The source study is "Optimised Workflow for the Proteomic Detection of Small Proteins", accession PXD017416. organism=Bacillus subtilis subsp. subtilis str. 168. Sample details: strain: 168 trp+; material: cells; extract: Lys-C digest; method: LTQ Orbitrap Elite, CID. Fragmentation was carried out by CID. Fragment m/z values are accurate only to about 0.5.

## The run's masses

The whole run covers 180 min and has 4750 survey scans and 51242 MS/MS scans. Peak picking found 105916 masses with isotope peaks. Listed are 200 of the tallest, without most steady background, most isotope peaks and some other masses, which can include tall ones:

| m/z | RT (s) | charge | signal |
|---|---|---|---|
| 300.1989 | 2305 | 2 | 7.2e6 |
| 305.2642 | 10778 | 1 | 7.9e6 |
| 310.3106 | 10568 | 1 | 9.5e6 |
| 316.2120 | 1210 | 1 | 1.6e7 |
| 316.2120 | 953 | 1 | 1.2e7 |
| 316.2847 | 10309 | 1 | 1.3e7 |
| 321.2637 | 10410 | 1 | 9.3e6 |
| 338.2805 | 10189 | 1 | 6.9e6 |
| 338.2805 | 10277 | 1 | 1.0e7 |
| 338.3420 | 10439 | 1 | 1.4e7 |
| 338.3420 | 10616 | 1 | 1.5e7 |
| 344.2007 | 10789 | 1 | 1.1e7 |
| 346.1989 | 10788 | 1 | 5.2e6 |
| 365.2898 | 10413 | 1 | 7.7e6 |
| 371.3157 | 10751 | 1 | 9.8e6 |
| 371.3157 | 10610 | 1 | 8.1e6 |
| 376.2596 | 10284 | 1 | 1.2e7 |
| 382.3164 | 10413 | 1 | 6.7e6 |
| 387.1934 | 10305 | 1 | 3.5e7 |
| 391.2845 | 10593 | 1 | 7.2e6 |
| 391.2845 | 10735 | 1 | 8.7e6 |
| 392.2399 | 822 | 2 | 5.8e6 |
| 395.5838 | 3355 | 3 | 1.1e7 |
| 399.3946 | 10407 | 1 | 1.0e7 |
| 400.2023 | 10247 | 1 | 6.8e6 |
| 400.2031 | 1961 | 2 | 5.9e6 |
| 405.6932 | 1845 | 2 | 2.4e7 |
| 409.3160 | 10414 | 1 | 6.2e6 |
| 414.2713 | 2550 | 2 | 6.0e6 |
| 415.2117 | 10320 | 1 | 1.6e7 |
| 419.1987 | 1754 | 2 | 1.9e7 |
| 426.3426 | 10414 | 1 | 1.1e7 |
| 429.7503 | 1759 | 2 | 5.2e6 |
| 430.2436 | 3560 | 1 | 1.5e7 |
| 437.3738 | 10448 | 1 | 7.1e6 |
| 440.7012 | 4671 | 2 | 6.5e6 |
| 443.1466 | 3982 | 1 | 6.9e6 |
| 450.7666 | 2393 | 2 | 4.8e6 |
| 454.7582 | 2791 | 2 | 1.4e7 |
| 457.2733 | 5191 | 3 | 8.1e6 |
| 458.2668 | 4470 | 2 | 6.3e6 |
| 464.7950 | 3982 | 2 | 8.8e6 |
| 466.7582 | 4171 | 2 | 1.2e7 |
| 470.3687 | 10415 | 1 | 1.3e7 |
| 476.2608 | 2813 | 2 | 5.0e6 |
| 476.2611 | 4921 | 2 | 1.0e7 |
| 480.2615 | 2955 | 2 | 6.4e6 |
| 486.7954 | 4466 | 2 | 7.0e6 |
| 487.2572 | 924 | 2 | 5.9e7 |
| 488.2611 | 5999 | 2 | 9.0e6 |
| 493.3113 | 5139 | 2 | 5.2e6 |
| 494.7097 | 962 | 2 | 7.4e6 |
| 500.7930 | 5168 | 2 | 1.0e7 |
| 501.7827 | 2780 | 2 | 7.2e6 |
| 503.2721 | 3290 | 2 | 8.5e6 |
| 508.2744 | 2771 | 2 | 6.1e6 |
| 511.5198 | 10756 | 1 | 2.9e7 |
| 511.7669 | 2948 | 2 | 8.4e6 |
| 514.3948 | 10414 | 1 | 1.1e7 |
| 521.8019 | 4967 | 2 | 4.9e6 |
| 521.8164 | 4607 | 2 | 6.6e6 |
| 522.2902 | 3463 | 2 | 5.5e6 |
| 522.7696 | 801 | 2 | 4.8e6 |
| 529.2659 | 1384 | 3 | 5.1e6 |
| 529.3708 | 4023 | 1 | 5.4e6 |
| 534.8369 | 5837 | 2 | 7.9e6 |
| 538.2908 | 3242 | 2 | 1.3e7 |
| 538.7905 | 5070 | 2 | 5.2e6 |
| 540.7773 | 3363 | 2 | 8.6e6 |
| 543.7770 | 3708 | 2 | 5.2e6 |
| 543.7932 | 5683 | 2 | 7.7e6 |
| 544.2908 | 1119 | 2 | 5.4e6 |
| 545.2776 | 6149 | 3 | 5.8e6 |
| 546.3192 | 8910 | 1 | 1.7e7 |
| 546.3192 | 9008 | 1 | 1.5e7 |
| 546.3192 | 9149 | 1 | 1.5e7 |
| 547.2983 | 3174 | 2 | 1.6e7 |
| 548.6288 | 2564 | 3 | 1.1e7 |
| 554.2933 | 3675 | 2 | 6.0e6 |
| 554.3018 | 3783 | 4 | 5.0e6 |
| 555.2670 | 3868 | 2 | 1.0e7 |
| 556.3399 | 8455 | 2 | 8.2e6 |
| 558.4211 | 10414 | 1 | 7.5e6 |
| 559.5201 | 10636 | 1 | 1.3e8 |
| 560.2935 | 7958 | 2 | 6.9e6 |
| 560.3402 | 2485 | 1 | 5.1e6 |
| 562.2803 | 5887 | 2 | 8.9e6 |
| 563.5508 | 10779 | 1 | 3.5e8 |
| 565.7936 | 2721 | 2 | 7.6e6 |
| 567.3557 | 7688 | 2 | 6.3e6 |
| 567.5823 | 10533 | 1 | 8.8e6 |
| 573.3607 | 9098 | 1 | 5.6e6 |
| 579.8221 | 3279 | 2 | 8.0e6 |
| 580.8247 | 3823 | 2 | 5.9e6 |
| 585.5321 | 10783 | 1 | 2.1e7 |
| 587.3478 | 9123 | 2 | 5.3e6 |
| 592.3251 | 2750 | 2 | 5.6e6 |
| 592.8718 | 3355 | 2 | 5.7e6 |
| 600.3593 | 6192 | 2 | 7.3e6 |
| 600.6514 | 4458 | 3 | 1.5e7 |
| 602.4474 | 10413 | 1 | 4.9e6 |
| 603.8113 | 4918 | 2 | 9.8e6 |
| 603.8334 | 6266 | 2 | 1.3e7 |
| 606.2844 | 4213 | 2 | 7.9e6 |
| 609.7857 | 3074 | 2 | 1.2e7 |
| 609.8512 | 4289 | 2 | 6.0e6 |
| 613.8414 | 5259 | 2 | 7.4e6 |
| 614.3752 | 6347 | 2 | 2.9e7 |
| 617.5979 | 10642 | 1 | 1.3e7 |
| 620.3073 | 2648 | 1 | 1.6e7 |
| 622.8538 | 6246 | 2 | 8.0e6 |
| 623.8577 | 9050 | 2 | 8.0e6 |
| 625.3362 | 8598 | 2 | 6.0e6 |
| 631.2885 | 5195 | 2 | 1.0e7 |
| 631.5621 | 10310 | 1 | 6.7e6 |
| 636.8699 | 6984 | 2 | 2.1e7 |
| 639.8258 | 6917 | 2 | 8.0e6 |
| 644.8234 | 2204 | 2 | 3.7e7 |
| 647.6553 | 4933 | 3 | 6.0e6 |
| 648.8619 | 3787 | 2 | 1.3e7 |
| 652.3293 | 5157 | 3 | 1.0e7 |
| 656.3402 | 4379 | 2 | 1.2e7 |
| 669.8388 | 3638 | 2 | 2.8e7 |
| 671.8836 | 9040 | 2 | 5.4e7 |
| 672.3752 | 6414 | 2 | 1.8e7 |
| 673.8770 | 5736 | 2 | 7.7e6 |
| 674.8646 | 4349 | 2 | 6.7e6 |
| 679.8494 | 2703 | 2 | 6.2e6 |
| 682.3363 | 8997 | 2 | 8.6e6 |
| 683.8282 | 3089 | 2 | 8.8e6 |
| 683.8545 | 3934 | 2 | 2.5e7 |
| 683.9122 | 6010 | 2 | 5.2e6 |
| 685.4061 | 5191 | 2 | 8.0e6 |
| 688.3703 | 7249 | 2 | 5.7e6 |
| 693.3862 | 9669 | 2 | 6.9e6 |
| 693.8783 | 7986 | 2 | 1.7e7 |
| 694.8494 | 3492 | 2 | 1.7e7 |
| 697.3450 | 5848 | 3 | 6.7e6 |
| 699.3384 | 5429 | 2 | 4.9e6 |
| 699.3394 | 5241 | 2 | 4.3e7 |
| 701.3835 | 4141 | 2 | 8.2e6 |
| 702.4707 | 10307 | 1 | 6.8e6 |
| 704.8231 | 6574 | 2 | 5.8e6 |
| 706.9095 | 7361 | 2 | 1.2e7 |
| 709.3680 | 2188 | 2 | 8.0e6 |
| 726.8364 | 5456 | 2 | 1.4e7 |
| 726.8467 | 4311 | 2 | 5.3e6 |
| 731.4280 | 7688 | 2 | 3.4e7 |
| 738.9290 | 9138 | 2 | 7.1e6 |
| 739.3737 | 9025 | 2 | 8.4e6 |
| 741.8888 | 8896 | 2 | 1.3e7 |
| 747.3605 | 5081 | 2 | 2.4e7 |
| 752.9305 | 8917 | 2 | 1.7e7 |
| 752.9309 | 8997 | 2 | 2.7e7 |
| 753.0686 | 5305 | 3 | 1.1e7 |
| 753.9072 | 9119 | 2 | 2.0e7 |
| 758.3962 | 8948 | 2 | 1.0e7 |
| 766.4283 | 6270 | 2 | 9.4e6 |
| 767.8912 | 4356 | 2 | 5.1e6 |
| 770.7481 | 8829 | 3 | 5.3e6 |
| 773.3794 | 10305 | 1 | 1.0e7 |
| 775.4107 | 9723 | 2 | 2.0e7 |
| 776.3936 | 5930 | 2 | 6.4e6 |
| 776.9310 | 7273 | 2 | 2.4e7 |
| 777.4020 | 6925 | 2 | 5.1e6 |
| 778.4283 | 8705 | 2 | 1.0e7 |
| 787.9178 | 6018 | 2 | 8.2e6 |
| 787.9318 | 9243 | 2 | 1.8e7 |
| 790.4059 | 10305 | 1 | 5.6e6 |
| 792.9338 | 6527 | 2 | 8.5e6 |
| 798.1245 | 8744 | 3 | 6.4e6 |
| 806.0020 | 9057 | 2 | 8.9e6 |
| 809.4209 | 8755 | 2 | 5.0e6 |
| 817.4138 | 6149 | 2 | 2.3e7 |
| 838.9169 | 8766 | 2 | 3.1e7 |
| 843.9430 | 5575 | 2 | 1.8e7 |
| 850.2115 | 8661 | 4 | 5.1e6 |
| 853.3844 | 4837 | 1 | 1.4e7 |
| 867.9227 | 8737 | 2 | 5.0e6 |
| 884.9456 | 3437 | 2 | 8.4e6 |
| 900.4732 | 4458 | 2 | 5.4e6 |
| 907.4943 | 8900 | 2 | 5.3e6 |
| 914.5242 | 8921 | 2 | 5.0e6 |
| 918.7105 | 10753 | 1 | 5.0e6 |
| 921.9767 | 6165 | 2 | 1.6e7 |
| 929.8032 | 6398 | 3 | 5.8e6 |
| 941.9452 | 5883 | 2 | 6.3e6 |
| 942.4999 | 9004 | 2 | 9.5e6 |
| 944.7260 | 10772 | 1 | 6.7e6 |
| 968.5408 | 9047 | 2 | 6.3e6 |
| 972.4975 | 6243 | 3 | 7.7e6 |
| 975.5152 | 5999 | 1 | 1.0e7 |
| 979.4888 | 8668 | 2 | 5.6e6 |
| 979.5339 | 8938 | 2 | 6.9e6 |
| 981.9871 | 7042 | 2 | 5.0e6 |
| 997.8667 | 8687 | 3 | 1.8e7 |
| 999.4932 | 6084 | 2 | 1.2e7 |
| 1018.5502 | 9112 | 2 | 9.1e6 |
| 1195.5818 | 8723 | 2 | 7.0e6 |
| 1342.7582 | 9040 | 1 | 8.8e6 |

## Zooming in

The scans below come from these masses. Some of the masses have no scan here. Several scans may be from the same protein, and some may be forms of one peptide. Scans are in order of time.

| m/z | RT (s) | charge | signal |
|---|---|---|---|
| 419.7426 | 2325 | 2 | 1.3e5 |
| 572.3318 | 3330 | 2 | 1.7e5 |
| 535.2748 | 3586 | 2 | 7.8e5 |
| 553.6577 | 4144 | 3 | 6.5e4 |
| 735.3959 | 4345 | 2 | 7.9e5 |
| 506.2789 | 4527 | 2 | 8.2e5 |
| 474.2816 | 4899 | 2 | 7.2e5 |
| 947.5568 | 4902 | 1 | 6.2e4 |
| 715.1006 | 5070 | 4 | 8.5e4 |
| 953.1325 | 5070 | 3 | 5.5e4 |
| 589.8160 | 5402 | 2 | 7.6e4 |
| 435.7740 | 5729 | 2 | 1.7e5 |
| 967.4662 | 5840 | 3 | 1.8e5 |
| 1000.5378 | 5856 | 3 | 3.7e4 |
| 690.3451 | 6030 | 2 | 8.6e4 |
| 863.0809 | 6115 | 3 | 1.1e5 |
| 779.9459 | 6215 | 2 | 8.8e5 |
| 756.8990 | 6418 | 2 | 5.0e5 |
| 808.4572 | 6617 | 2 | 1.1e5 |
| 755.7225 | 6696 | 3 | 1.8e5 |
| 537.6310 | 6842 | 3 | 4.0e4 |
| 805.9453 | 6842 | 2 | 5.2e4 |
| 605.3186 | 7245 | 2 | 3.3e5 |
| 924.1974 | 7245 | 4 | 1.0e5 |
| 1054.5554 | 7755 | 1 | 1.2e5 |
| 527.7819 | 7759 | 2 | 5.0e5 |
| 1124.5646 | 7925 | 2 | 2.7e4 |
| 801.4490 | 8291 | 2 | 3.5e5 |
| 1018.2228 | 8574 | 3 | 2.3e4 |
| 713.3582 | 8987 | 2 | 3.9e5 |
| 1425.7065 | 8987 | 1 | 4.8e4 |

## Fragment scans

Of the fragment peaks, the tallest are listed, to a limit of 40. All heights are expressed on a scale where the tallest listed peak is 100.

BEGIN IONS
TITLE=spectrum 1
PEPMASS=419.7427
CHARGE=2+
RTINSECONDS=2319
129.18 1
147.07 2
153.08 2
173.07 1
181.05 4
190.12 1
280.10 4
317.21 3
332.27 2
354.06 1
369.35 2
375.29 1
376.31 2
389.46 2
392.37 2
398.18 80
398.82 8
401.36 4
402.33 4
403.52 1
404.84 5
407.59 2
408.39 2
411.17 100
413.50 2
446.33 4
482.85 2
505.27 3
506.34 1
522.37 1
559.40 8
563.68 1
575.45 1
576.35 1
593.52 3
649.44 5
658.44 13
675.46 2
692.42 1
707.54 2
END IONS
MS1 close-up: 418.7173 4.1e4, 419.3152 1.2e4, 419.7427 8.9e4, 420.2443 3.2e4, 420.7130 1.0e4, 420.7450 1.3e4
Putative IDs:
* (+43.01)-HVLEAVK (confidence 0.90)
Protein: Uncharacterized protein YjcH (yjcH, O31630)
What each peak is: b1 181.05 | y3 317.21 | prec-H2O++ 411.17 | y4 446.33 | b4-NH3 505.27 | b4-NH3 isotope 506.34 | y5 559.40 | y6 658.44

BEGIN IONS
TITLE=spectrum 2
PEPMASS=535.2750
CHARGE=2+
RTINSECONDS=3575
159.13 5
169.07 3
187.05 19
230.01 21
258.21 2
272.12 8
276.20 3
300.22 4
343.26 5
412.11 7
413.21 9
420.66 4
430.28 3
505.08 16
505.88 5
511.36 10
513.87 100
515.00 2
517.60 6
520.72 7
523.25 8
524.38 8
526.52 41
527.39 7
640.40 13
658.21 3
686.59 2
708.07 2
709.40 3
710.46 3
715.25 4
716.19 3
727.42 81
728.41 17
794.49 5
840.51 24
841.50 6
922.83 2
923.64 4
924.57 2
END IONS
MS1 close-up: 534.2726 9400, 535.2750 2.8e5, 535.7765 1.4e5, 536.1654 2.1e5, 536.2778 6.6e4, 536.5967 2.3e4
Putative IDs:
* (+43.01)-WISVQHEK (confidence 0.90)
Protein: Benzaldehyde dehydrogenase YfmT (yfmT, O06478)
What each peak is: Imm-W 159.13 | b1 230.01 | y2-H2O 258.21 | y2 276.20 | b2 343.26 | y3 413.21 | b3 430.28 | b4-H2O 511.36 | y4-H2O 523.25 | prec-H2O++ 526.52 | y5 640.40 | y6-H2O 709.40 | y6 727.42 | y6 isotope 728.41 | b6 794.49 | y7 840.51 | y7 isotope 841.50 | b7 923.64 | b7 isotope 924.57

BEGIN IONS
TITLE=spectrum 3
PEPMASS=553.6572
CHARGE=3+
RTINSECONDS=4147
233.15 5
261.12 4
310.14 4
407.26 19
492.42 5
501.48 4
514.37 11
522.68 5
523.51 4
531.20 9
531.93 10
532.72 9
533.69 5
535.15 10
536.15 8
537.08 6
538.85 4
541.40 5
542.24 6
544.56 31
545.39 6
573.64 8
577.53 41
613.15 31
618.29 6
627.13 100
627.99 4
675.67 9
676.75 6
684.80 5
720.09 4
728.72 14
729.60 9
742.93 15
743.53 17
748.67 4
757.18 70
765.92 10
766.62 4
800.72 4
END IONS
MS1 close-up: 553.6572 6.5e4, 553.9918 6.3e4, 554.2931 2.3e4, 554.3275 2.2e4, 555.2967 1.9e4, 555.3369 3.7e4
Putative IDs:
* REIDRSIIIGVPYK (confidence 0.90)
Protein: Uncharacterized protein YjcH (yjcH, O31630)
What each peak is: y2 310.14 | y3 407.26 | b8++ 492.42 | b4 514.37 | y10++ 573.64 | b10++ 577.53 | b11++ 627.13 | b12++ 675.67 | y13-H2O++ 742.93 | b13++ 757.18

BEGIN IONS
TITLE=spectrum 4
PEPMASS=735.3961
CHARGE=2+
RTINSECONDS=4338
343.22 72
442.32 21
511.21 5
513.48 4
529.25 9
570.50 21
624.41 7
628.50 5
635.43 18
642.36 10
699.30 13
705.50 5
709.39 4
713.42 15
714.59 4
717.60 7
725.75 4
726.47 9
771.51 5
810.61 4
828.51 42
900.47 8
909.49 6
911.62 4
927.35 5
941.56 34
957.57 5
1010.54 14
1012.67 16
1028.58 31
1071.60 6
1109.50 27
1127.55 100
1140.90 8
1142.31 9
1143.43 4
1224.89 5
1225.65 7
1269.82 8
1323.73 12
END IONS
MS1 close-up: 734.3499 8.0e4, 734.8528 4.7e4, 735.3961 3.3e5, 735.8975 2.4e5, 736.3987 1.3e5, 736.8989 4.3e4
Putative IDs:
* TVEQAIEEGAVPVK (confidence 0.99)
Protein: Benzaldehyde dehydrogenase YfmT (yfmT, O06478)
What each peak is: y3 343.22 | y4 442.32 | b5-H2O 511.21 | y5 513.48 | b5 529.25 | y6 570.50 | b6-H2O 624.41 | y12++ 635.43 | b6 642.36 | y7 699.30 | prec-H2O++ 726.47 | b7 771.51 | y8-H2O 810.61 | y8 828.51 | b8 900.47 | y9 941.56 | b9 957.57 | b10-H2O 1010.54 | y10 1012.67 | b10 1028.58 | b11-H2O 1109.50 | b11 1127.55 | y12 1269.82 | b13 1323.73

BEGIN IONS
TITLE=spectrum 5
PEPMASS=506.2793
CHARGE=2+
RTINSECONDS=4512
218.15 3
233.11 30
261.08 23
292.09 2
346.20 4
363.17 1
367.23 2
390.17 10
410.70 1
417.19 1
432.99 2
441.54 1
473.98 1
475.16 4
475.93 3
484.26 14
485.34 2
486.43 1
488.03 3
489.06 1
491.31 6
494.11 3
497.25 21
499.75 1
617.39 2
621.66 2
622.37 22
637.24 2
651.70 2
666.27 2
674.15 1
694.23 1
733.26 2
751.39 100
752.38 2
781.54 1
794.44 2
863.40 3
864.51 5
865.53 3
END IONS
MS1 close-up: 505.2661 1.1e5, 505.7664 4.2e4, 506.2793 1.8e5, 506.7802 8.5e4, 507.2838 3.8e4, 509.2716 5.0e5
Putative IDs:
* FLELYQAK (confidence 0.99)
Protein: Benzaldehyde dehydrogenase YfmT (yfmT, O06478)
What each peak is: y2 218.15 | a2 233.11 | b2 261.08 | y3 346.20 | b3 390.17 | y7++ 432.99 | y4-H2O 491.31 | prec-H2O++ 497.25 | y5 622.37 | b5 666.27 | y6 751.39 | y6 isotope 752.38 | b6 794.44 | y7 864.51

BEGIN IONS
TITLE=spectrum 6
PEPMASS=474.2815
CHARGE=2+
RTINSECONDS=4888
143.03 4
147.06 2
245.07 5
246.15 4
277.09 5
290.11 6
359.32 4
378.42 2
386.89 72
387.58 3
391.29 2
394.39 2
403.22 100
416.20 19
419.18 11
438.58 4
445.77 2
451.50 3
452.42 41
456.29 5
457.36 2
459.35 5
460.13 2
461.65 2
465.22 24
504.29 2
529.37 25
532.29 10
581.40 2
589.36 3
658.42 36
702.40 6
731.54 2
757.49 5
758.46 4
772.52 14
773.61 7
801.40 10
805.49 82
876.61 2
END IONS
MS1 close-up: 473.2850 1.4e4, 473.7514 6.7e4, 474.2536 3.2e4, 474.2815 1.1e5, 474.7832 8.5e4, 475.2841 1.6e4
Putative IDs:
* AAFEIGLVK (confidence 0.99)
Protein: Benzaldehyde dehydrogenase YfmT (yfmT, O06478)
What each peak is: b2 143.03 | y1 147.06 | y2 246.15 | b3 290.11 | y3 359.32 | a4 391.29 | y7++ 403.22 | y4 416.20 | b4 419.18 | prec-H2O++ 465.22 | a5 504.29 | y5 529.37 | b5 532.29 | b6 589.36 | y6 658.42 | b7 702.40 | b8 801.40 | y7 805.49 | y8 876.61

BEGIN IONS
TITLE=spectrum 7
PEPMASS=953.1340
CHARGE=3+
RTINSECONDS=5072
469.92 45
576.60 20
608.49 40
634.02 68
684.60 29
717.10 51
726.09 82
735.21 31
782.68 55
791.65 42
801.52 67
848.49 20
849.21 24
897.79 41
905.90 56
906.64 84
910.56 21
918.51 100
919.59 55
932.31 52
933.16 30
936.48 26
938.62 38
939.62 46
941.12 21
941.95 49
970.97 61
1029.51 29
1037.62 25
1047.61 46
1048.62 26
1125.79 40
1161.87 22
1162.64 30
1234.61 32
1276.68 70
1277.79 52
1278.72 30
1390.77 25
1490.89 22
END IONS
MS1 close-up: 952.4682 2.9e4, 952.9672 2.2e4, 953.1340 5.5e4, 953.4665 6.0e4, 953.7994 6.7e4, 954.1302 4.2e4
Putative IDs:
* RIETGMIHVNDTTINDEPNVAFGGEK (confidence 0.99)
Protein: Benzaldehyde dehydrogenase YfmT (yfmT, O06478)
What each peak is: b8++ 469.92 | b10++ 576.60 | y6 608.49 | b11++ 634.02 | b12++ 684.60 | b13-H2O++ 726.09 | b13++ 735.21 | b14-H2O++ 782.68 | b14++ 791.65 | b7 801.52 | b15++ 848.49 | b16++ 905.90 | a8 910.56 | y9 918.51 | y9 isotope 919.59 | b8 938.62 | b9 1037.62 | y10 1047.61 | y10 isotope 1048.62 | b20++ 1125.79 | y11 1162.64 | b22++ 1234.61 | y12 1276.68 | y12 isotope 1277.79 | y14 1490.89

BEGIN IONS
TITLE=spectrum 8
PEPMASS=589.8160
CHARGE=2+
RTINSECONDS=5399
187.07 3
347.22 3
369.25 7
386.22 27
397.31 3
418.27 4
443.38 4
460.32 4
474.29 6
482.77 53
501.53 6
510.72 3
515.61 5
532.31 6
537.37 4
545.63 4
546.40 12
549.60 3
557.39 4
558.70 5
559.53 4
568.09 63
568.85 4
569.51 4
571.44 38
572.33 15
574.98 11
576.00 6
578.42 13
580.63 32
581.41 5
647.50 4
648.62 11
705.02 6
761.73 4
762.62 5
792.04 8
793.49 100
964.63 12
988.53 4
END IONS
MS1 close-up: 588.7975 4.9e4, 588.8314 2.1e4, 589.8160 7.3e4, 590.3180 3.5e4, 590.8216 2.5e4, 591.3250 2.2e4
Putative IDs:
* (+43.01)-DVKPFMSIAK (confidence 0.50)
* DVK(+43.01)PFMSIAK (confidence 0.40)
Protein: Benzaldehyde dehydrogenase YfmT (yfmT, O06478)
What each peak is for the first candidate: b3-NH3 369.25 | b3 386.22 | y7++ 397.31 | y4 418.27 | y5-NH3 532.31 | prec-H2O++ 580.63 | y7 793.49

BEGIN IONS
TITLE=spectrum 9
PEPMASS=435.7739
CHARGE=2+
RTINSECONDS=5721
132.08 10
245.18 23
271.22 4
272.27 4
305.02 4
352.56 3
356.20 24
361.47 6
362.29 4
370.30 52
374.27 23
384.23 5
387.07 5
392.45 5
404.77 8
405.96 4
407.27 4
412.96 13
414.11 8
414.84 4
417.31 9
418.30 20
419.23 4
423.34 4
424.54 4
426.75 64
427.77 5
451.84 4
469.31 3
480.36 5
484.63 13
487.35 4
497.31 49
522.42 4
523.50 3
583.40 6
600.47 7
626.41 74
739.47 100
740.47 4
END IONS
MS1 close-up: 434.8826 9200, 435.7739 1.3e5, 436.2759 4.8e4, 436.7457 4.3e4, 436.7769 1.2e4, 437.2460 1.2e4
Putative IDs:
* NRLLELL (confidence 0.99)
Protein: Arginine repressor (argR, P17893)
What each peak is: y1 132.08 | y2 245.18 | b2 271.22 | a3 or y3-H2O 356.20 | b6++ 370.30 | y3 374.27 | b3 384.23 | prec-H2O++ 426.75 | b4-NH3 480.36 | y4 487.35 | b4 497.31 | y5 600.47 | b5 626.41 | b6 739.47 | b6 isotope 740.47

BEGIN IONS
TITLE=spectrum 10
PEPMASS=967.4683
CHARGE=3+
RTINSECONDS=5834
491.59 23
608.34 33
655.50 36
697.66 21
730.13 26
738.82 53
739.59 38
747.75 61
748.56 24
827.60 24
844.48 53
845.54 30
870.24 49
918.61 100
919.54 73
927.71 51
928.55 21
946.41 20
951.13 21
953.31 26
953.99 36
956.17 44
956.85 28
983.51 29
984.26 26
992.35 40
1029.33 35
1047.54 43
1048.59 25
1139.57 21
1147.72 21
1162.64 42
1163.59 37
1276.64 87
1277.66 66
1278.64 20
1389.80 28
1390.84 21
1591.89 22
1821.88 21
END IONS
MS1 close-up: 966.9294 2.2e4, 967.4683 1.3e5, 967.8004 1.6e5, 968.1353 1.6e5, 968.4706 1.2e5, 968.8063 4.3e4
Putative IDs:
* (+43.01)-RIETGMIHVNDTTINDEPNVAFGGEK (confidence 0.25)
Protein: Benzaldehyde dehydrogenase YfmT (yfmT, O06478), if the peptide is right
What each peak is: b8++ 491.59 | y6 608.34 | b11++ 655.50 | b7 844.48 | b7 isotope 845.54 | b15++ 870.24 | y9 918.61 | y9 isotope 919.54 | b16++ 927.71 | b17++ 992.35 | y19++ 1029.33 | y10 1047.54 | y10 isotope 1048.59 | y11 1162.64 | y11 isotope 1163.59 | y12 1276.64 | y12 isotope 1277.66 | y13 1389.80 | y13 isotope 1390.84 | y15 1591.89

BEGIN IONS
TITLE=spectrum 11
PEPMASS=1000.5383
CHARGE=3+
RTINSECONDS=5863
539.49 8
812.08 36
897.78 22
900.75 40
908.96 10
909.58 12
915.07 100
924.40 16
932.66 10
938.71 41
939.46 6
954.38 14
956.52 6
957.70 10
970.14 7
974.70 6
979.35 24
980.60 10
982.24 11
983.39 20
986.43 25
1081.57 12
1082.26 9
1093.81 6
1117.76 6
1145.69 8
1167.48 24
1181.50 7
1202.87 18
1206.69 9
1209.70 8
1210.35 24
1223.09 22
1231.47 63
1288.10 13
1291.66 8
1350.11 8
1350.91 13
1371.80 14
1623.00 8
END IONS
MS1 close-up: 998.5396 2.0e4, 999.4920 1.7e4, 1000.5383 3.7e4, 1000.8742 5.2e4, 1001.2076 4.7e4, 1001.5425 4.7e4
Putative IDs:
* SVAPALGAGNGVVLK(+43.01)PHEETPIC(+57.02)GGTLIAK (confidence 0.40)
Protein: Benzaldehyde dehydrogenase YfmT (yfmT, O06478), if the peptide is right
What each peak is: b6 539.49 | y15++ 812.08 | y16++ 897.78 | y27+++ 915.07 | y9 932.66 | y28+++ 938.71 | y17++ 954.38 | b20++ 986.43 | y20++ 1081.57 | b13 1093.81 | y22++ 1167.48 | y23++ 1202.87 | b14 1206.69 | y24++ 1231.47 | y25++ 1288.10 | y27++ 1371.80 | y15 1623.00

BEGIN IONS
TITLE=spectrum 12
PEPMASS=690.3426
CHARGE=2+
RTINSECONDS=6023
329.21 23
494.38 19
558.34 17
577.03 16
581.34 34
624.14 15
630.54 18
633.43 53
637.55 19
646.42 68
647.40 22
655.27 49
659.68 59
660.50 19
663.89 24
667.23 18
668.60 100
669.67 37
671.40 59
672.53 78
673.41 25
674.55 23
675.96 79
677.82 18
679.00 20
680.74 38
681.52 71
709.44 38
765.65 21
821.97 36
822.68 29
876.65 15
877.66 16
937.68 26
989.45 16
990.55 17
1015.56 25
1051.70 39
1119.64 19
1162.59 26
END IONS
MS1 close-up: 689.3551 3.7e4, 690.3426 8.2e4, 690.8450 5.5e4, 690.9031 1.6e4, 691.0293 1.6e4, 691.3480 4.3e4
Putative IDs:
* (+43.01)-ATLNDIQSFEAK (confidence 0.85)
Protein: Uncharacterized protein YobM (yobM, O34377) (or a close relative)
What each peak is: b3 329.21 | y4 494.38 | b5 558.34 | y5 581.34 | y11++ 633.43 | b6 671.40 | prec-H2O++ 681.52 | y6 709.44 | b9-H2O 1015.56 | y9 1051.70 | b10 1162.59

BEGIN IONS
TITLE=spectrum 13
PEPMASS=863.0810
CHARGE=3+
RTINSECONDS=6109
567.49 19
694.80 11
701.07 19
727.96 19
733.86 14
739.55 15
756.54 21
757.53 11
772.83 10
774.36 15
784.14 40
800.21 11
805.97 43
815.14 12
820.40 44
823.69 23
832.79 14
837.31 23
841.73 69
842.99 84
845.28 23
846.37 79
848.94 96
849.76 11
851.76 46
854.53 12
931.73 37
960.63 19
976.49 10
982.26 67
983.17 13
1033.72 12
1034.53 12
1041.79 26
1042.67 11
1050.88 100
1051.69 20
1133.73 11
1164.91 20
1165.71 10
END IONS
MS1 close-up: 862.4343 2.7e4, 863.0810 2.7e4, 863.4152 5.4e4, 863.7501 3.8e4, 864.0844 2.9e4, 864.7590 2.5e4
Putative IDs:
* (+43.01)-ETDVHTTDGNILDFTEPNRELK (confidence 0.35)
Protein: Uncharacterized protein YjcH (yjcH, O31630), if the peptide is right
What each peak is: y9++ 567.49 | y19+++ or b19+++ 733.86 | y6 756.54 | y6 isotope 757.53 | y21+++ 805.97 | y14++ 823.69 | b15-H2O++ 842.99 | b15++ 851.76 | y16++ 931.73 | y17++ 982.26 | y18++ 1050.88 | y9 1133.73 | b20++ 1164.91

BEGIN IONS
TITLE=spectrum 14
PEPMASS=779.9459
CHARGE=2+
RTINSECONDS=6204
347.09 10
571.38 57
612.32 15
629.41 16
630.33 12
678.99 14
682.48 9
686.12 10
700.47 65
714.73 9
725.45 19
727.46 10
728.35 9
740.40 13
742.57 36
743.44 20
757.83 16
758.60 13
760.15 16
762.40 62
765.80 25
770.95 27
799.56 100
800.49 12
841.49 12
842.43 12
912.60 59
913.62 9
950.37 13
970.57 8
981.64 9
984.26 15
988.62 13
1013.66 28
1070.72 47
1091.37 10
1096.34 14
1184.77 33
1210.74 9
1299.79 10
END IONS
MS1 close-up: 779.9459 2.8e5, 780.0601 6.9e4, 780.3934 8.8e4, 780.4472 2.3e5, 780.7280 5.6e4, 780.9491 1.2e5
Putative IDs:
* LGGFNGTIVEPTILK (confidence 0.99)
Protein: Benzaldehyde dehydrogenase YfmT (yfmT, O06478)
What each peak is: y5 571.38 | b7-H2O 629.41 | y6-H2O 682.48 | y13-H2O++ 686.12 | y6 700.47 | prec-H2O++ 770.95 | y7 799.56 | y7 isotope 800.49 | b9-H2O 841.49 | y8 912.60 | y8 isotope 913.62 | b10-H2O 970.57 | b10 988.62 | y9 1013.66 | y10 1070.72 | y11 1184.77 | b13 1299.79

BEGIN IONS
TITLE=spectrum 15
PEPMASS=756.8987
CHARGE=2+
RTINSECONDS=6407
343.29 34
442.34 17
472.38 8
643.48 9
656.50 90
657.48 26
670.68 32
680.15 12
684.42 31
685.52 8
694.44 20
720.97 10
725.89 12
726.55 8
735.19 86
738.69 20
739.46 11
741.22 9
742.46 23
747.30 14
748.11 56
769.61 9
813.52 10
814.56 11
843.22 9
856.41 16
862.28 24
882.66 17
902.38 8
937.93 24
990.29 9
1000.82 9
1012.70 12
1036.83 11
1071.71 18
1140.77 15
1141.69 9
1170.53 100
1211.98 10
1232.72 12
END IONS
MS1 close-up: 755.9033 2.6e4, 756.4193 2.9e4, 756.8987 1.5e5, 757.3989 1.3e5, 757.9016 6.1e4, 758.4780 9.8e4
Compared with scan 4, this peptide measures about 43.01 Da heavier. Recurring here: that scan's y3, y4 and y10. Moved by the same mass: scan 4's b7 to 814.56, b9 to 1000.82, b10 to 1071.71, b11 to 1170.53.
Putative IDs:
* (+43.01)-TVEQAIEEGAVPVK (confidence 0.85)
Protein: Benzaldehyde dehydrogenase YfmT (yfmT, O06478)
What each peak is: y3 343.29 | y4 442.34 | prec-H2O++ 748.11 | b7 814.56 | b9 1000.82 | y10 1012.70 | b10 1071.71 | y11 1140.77 | y11 isotope 1141.69 | b11 1170.53

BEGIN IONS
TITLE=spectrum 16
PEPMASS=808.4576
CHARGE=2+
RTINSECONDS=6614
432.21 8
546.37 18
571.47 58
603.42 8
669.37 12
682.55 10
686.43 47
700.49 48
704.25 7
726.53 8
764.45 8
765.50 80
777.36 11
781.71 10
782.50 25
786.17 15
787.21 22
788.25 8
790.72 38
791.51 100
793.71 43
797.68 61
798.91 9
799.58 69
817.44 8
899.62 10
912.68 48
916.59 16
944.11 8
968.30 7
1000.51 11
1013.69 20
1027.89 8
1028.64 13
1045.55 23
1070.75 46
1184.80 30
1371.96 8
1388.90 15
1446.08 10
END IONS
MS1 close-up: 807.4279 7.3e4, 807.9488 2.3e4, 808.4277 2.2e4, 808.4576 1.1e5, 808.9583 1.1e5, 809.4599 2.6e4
Compared with scan 14, this peptide measures about 57.02 Da heavier. Recurring here: scan 14's y5, y6, y8, y9, y10 and y11. Shifted by that mass: scan 14's b10 to 1045.55.
Putative IDs:
* (+57.02)-LGGFNGTIVEPTILK (confidence 0.65)
Protein: Benzaldehyde dehydrogenase YfmT (yfmT, O06478), if the peptide is right
What each peak is: b4 432.21 | b5 546.37 | y5 571.47 | b6 603.42 | y6-H2O 682.55 | b7-H2O 686.43 | y6 700.49 | b7 704.25 | y7-NH3 782.50 | b8 817.44 | b9-NH3 899.62 | y8 912.68 | b9 916.59 | y9 1013.69 | b10-NH3 1028.64 | b10 1045.55 | y10 1070.75 | y11 1184.80 | y13 1388.90 | y14 1446.08

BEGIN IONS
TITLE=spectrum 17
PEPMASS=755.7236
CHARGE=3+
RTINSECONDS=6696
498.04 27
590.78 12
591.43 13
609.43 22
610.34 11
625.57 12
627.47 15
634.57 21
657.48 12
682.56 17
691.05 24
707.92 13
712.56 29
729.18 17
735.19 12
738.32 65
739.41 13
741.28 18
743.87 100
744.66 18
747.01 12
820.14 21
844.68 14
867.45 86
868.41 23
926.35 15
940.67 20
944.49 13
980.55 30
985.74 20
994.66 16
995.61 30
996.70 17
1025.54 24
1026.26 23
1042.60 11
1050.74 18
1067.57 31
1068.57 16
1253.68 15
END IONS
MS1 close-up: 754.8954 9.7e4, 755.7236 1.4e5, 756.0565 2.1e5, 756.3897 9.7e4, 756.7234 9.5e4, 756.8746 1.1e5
Putative IDs:
* QSGLGRLNGEWSLEEFTTLK (confidence 0.99)
Protein: Benzaldehyde dehydrogenase YfmT (yfmT, O06478)
What each peak is: b11-H2O++ 590.78 | y5 609.43 | y5 isotope 610.34 | y10++ or y16+++ 627.47 | b12-H2O++ 634.57 | b13-H2O++ 691.05 | b7 712.56 | y6 738.32 | y6 isotope 739.41 | b15-H2O++ 820.14 | y7 867.45 | y7 isotope 868.41 | y16++ 940.67 | y8 980.55 | y18++ 1025.54 | y9 1067.57 | y9 isotope 1068.57 | y10 1253.68

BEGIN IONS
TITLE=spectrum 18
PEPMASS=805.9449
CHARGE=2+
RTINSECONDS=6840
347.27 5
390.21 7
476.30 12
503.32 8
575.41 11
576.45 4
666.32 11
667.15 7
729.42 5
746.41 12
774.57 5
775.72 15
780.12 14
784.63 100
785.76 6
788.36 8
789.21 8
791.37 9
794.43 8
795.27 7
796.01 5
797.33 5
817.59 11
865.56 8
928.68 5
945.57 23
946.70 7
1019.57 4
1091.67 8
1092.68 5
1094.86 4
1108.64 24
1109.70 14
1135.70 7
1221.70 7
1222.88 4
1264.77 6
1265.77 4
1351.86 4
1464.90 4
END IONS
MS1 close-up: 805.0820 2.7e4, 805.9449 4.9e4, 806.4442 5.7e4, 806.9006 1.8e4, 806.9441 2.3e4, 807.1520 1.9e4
Against scan 5, this peptide measures about 599.33 Da heavier. The peaks in common include scan 5's b3, b5 and b6. Moved by the same mass: scan 5's y2 to 817.59 (y7 here), y3 to 945.57 (y8 here), y5 to 1221.70 (y10 here).
Putative IDs:
* FLELYQAK(+43.01)VESLK (confidence 0.90)
Protein: Benzaldehyde dehydrogenase YfmT (yfmT, O06478)
What each peak is: y3 347.27 | b3 390.21 | y4 476.30 | b4 503.32 | y5 575.41 | y5 isotope 576.45 | b5 666.32 | y6-NH3 729.42 | y6 746.41 | b6 794.43 | y7 817.59 | b7 865.56 | y8-NH3 928.68 | y8 945.57 | y8 isotope 946.70 | b8-NH3 1019.57 | y9-NH3 1091.67 | y9-NH3 isotope 1092.68 | y9 1108.64 | y9 isotope 1109.70 | b9 1135.70 | y10 1221.70 | y10 isotope 1222.88 | b10 1264.77 | b10 isotope 1265.77 | b11 1351.86 | b12 1464.90

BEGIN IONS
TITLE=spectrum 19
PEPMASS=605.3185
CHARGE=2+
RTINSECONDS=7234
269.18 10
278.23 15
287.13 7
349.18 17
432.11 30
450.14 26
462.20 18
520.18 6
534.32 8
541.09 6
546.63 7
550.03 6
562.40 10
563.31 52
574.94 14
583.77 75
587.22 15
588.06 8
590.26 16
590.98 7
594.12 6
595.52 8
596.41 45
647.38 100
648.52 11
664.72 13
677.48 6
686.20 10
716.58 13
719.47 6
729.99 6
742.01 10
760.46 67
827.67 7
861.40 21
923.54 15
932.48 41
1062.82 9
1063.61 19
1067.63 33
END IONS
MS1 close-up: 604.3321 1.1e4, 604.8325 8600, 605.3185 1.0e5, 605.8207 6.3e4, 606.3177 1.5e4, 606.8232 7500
Putative IDs:
* (+43.01)-VGSYIGQLAMK (confidence 0.90)
Protein: Benzaldehyde dehydrogenase YfmT (yfmT, O06478)
What each peak is: b3-H2O 269.18 | y2 278.23 | b3 287.13 | y3 349.18 | b4-H2O 432.11 | b4 450.14 | y4 462.20 | y10++ 534.32 | b5 563.31 | y5 590.26 | prec-H2O++ 596.41 | y6 647.38 | y6 isotope 648.52 | y7 760.46 | b8 861.40 | y8 923.54 | b9 932.48 | b10 1063.61 | y10 1067.63

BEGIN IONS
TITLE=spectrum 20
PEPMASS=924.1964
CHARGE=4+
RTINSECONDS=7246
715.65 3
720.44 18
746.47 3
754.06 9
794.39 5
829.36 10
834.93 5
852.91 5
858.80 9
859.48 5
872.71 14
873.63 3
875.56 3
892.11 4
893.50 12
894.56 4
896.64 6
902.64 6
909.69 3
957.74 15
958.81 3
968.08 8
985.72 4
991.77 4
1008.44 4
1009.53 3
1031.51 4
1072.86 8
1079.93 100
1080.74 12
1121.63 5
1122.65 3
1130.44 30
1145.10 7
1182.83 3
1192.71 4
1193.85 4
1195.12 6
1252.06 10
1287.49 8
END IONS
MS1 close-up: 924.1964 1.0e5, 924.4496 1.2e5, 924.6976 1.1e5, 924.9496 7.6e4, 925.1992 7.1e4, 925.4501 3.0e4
Putative IDs:
* FDSEDEAVDIANETPFGLSGAVHTSNLERGVAFAK (confidence 0.90)
Protein: Benzaldehyde dehydrogenase YfmT (yfmT, O06478)
What each peak is: y21+++ 720.44 | y22+++ 754.06 | b7 794.39 | y25+++ 858.80 | y17++ 872.71 | b8 893.50 | b8 isotope 894.56 | y19++ 957.74 | b9 1008.44 | b9 isotope 1009.53 | y31+++ 1072.86 | y21++ 1079.93 | b10 1121.63 | b10 isotope 1122.65 | y22++ 1130.44 | y24++ or b24++ 1252.06

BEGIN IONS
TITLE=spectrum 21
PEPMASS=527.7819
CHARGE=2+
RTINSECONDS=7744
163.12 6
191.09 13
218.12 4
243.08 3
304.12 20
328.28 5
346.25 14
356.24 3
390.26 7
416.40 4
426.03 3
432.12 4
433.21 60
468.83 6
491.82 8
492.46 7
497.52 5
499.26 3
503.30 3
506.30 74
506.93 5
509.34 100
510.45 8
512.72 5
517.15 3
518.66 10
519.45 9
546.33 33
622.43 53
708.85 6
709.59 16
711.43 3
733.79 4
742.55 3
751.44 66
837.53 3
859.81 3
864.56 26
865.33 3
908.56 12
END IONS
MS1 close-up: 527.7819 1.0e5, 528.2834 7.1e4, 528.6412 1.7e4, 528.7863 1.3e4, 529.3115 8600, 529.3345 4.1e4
Compared with scan 5, the neutral mass is about 43.01 Da heavier. The peaks in common include that scan's y2, y3, y5, y6 and y7. Moved by the same mass: that scan's b2 to 304.12, b3 to 433.21, b5 to 709.59, b6 to 837.53.
Putative IDs:
* (+43.01)-FLELYQAK (confidence 0.90)
Protein: Benzaldehyde dehydrogenase YfmT (yfmT, O06478)
What each peak is: a1 163.12 | b1 191.09 | y2 218.12 | b2 304.12 | y3-H2O 328.28 | y3 346.25 | b3 433.21 | y4 509.34 | y4 isotope 510.45 | prec-H2O++ 518.66 | b4 546.33 | y5 622.43 | b5 709.59 | y6 751.44 | b6 837.53 | y7 864.56 | b7 908.56

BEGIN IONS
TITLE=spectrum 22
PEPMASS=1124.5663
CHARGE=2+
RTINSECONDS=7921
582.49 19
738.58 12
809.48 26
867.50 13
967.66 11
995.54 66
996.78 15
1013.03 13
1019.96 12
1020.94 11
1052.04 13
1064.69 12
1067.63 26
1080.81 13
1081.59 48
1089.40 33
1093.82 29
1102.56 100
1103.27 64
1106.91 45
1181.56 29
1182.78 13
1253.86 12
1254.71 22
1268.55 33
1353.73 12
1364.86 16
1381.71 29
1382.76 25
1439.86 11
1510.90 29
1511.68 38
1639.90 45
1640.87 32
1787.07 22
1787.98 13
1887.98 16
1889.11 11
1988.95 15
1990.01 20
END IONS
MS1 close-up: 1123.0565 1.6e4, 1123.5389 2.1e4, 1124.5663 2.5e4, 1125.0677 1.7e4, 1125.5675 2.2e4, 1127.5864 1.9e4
Relative to scan 17, this peptide measures about 17.03 Da lighter. Recurring here: scan 17's y6, y7, y9 and y10.
Putative IDs:
* (-17.03)-QSGLGRLNGEWSLEEFTTLK (confidence 0.99)
Protein: Benzaldehyde dehydrogenase YfmT (yfmT, O06478)
What each peak is: b6 582.49 | y6 738.58 | b8 809.48 | y7 867.50 | b10 995.54 | y9 1067.63 | b11 1181.56 | y10 1253.86 | b12 1268.55 | a13 1353.73 | b13 1381.71 | y11 1382.76 | y12 1439.86 | b14 1510.90 | b15 1639.90 | b15 isotope 1640.87 | b17 1887.98 | b17 isotope 1889.11 | b18 1988.95 | b18 isotope 1990.01

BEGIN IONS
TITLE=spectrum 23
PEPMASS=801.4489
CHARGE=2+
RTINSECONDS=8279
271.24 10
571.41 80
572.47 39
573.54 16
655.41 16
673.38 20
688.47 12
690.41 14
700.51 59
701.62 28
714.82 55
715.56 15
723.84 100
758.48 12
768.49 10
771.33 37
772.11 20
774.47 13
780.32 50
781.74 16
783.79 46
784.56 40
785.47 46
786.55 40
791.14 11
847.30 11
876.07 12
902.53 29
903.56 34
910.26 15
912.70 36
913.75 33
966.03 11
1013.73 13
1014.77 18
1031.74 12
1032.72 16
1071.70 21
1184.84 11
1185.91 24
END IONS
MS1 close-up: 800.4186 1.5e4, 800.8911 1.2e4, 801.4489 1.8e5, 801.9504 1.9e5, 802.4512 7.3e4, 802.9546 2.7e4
Relative to scan 14, this peptide measures about 43.01 Da heavier. Shared peaks include that scan's y5, y6, y8, y9 and y11. Shifted by that mass: that scan's b10 to 1031.74.
Putative IDs:
* (+43.01)-LGGFNGTIVEPTILK (confidence 0.80)
Protein: Benzaldehyde dehydrogenase YfmT (yfmT, O06478), if the peptide is right
What each peak is: b3 271.24 | y5 571.41 | y5 isotope 572.47 | b7-NH3 673.38 | b7 690.41 | y6 700.51 | y6 isotope 701.62 | y14++ 723.84 | b8-H2O 785.47 | b9 902.53 | y8 912.70 | y9 1013.73 | b10 1031.74 | y11 1184.84

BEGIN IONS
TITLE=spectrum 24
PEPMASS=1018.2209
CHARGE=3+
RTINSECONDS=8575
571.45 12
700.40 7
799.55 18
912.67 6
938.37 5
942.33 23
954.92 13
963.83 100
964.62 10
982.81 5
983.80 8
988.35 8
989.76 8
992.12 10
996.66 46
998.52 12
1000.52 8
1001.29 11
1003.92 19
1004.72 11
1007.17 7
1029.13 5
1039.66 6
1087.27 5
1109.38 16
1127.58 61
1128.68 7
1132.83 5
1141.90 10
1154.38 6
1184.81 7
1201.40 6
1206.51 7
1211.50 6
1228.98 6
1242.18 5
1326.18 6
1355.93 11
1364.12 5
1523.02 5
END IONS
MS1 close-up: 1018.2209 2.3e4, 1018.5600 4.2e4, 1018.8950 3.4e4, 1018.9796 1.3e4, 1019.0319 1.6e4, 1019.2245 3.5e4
Putative IDs:
* TVEQAIEEGAVPVK(+43.01)LGGFNGTIVEPTILK (confidence 0.25)
Protein: Benzaldehyde dehydrogenase YfmT (yfmT, O06478), if the peptide is right
What each peak is: y5 571.45 | y6 700.40 | y7 799.55 | y8 912.67 | y18++ 963.83 | b19++ 992.12 | y9-NH3 996.66 | a10 1000.52 | y20-H2O++ 1039.66 | b11 1127.58 | b11 isotope 1128.68 | y22-H2O++ 1132.83 | y22++ 1141.90 | y11 1184.81

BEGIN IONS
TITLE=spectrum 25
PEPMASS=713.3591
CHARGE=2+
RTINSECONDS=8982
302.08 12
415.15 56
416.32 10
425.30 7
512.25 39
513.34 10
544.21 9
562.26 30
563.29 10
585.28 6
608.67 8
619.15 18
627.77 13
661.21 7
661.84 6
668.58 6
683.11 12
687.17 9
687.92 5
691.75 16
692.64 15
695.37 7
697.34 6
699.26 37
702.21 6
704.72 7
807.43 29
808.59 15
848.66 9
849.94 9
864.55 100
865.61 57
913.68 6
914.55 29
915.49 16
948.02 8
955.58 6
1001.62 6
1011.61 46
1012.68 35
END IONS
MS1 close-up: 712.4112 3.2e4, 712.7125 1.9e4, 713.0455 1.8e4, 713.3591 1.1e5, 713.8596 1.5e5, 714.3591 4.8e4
Putative IDs:
* (+43.01)-EELFGPVVSFMK (confidence 0.85)
Protein: Benzaldehyde dehydrogenase YfmT (yfmT, O06478)
What each peak is: b2 302.08 | b3 415.15 | b3 isotope 416.32 | y3 425.30 | y4 512.25 | y4 isotope 513.34 | b4-H2O 544.21 | b4 562.26 | b4 isotope 563.29 | b5 619.15 | y7 807.43 | y7 isotope 808.59 | y8 864.55 | y8 isotope 865.61 | b8 914.55 | b8 isotope 915.49 | b9 1001.62 | y9 1011.61 | y9 isotope 1012.68

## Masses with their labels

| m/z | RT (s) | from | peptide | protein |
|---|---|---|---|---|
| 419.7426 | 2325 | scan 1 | (+43.01)-HVLEAVK | yjcH |
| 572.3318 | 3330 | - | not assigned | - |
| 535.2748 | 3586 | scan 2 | (+43.01)-WISVQHEK | yfmT |
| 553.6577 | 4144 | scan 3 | REIDRSIIIGVPYK | yjcH |
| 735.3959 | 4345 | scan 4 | TVEQAIEEGAVPVK | yfmT |
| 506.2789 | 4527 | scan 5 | FLELYQAK | yfmT |
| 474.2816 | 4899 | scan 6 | AAFEIGLVK | yfmT |
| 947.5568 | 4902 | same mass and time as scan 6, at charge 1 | AAFEIGLVK | yfmT |
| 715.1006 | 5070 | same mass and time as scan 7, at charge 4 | RIETGMIHVNDTTINDEPNVAFGGEK | yfmT |
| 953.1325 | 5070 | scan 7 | RIETGMIHVNDTTINDEPNVAFGGEK | yfmT |
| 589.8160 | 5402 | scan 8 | (+43.01)-DVKPFMSIAK (site uncertain) | yfmT |
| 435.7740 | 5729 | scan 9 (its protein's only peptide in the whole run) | NRLLELL | argR (rests on one peptide) |
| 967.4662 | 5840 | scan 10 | (+43.01)-RIETGMIHVNDTTINDEPNVAFGGEK (only a guess) | yfmT, if the peptide is right |
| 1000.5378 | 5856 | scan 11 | SVAPALGAGNGVVLK(+43.01)PHEETPIC(+57.02)GGTLIAK (only a guess) | yfmT, if the peptide is right |
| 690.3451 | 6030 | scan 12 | (+43.01)-ATLNDIQSFEAK | yobM (or a close relative) |
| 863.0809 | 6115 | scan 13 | (+43.01)-ETDVHTTDGNILDFTEPNRELK (only a guess) | yjcH, if the peptide is right |
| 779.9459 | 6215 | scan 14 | LGGFNGTIVEPTILK | yfmT |
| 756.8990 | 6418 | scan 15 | (+43.01)-TVEQAIEEGAVPVK | yfmT |
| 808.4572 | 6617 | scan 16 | (+57.02)-LGGFNGTIVEPTILK (uncertain) | yfmT, if the peptide is right |
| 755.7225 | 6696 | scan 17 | QSGLGRLNGEWSLEEFTTLK | yfmT |
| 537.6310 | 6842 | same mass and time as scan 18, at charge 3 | FLELYQAK(+43.01)VESLK | yfmT |
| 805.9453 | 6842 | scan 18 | FLELYQAK(+43.01)VESLK | yfmT |
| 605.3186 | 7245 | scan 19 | (+43.01)-VGSYIGQLAMK | yfmT |
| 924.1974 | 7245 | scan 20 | FDSEDEAVDIANETPFGLSGAVHTSNLERGVAFAK | yfmT |
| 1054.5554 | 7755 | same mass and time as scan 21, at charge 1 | (+43.01)-FLELYQAK | yfmT |
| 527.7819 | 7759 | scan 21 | (+43.01)-FLELYQAK | yfmT |
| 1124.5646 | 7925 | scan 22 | (-17.03)-QSGLGRLNGEWSLEEFTTLK | yfmT |
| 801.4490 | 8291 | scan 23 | (+43.01)-LGGFNGTIVEPTILK (uncertain) | yfmT, if the peptide is right |
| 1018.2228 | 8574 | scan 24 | TVEQAIEEGAVPVK(+43.01)LGGFNGTIVEPTILK (only a guess) | yfmT, if the peptide is right |
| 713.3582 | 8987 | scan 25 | (+43.01)-EELFGPVVSFMK | yfmT |
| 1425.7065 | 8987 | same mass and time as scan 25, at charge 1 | (+43.01)-EELFGPVVSFMK | yfmT |

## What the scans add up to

- Scans 1 and 3: 2 peptides of Uncharacterized protein YjcH (yjcH, O31630). These scans cover residues 66-79 and 159-165 of its 240 residues. Scan 13 may belong here too.
- Scans 2, 4, 5, 6, 7, 8, 14, 15, 17, 18, 19, 20, 21, 22 and 25: 12 peptides of Benzaldehyde dehydrogenase YfmT (yfmT, O06478). These scans cover residues 102-110, 235-245, 303-315 and 341-480 of its 485 residues. Scans 10, 11, 16, 23 and 24 may belong here too.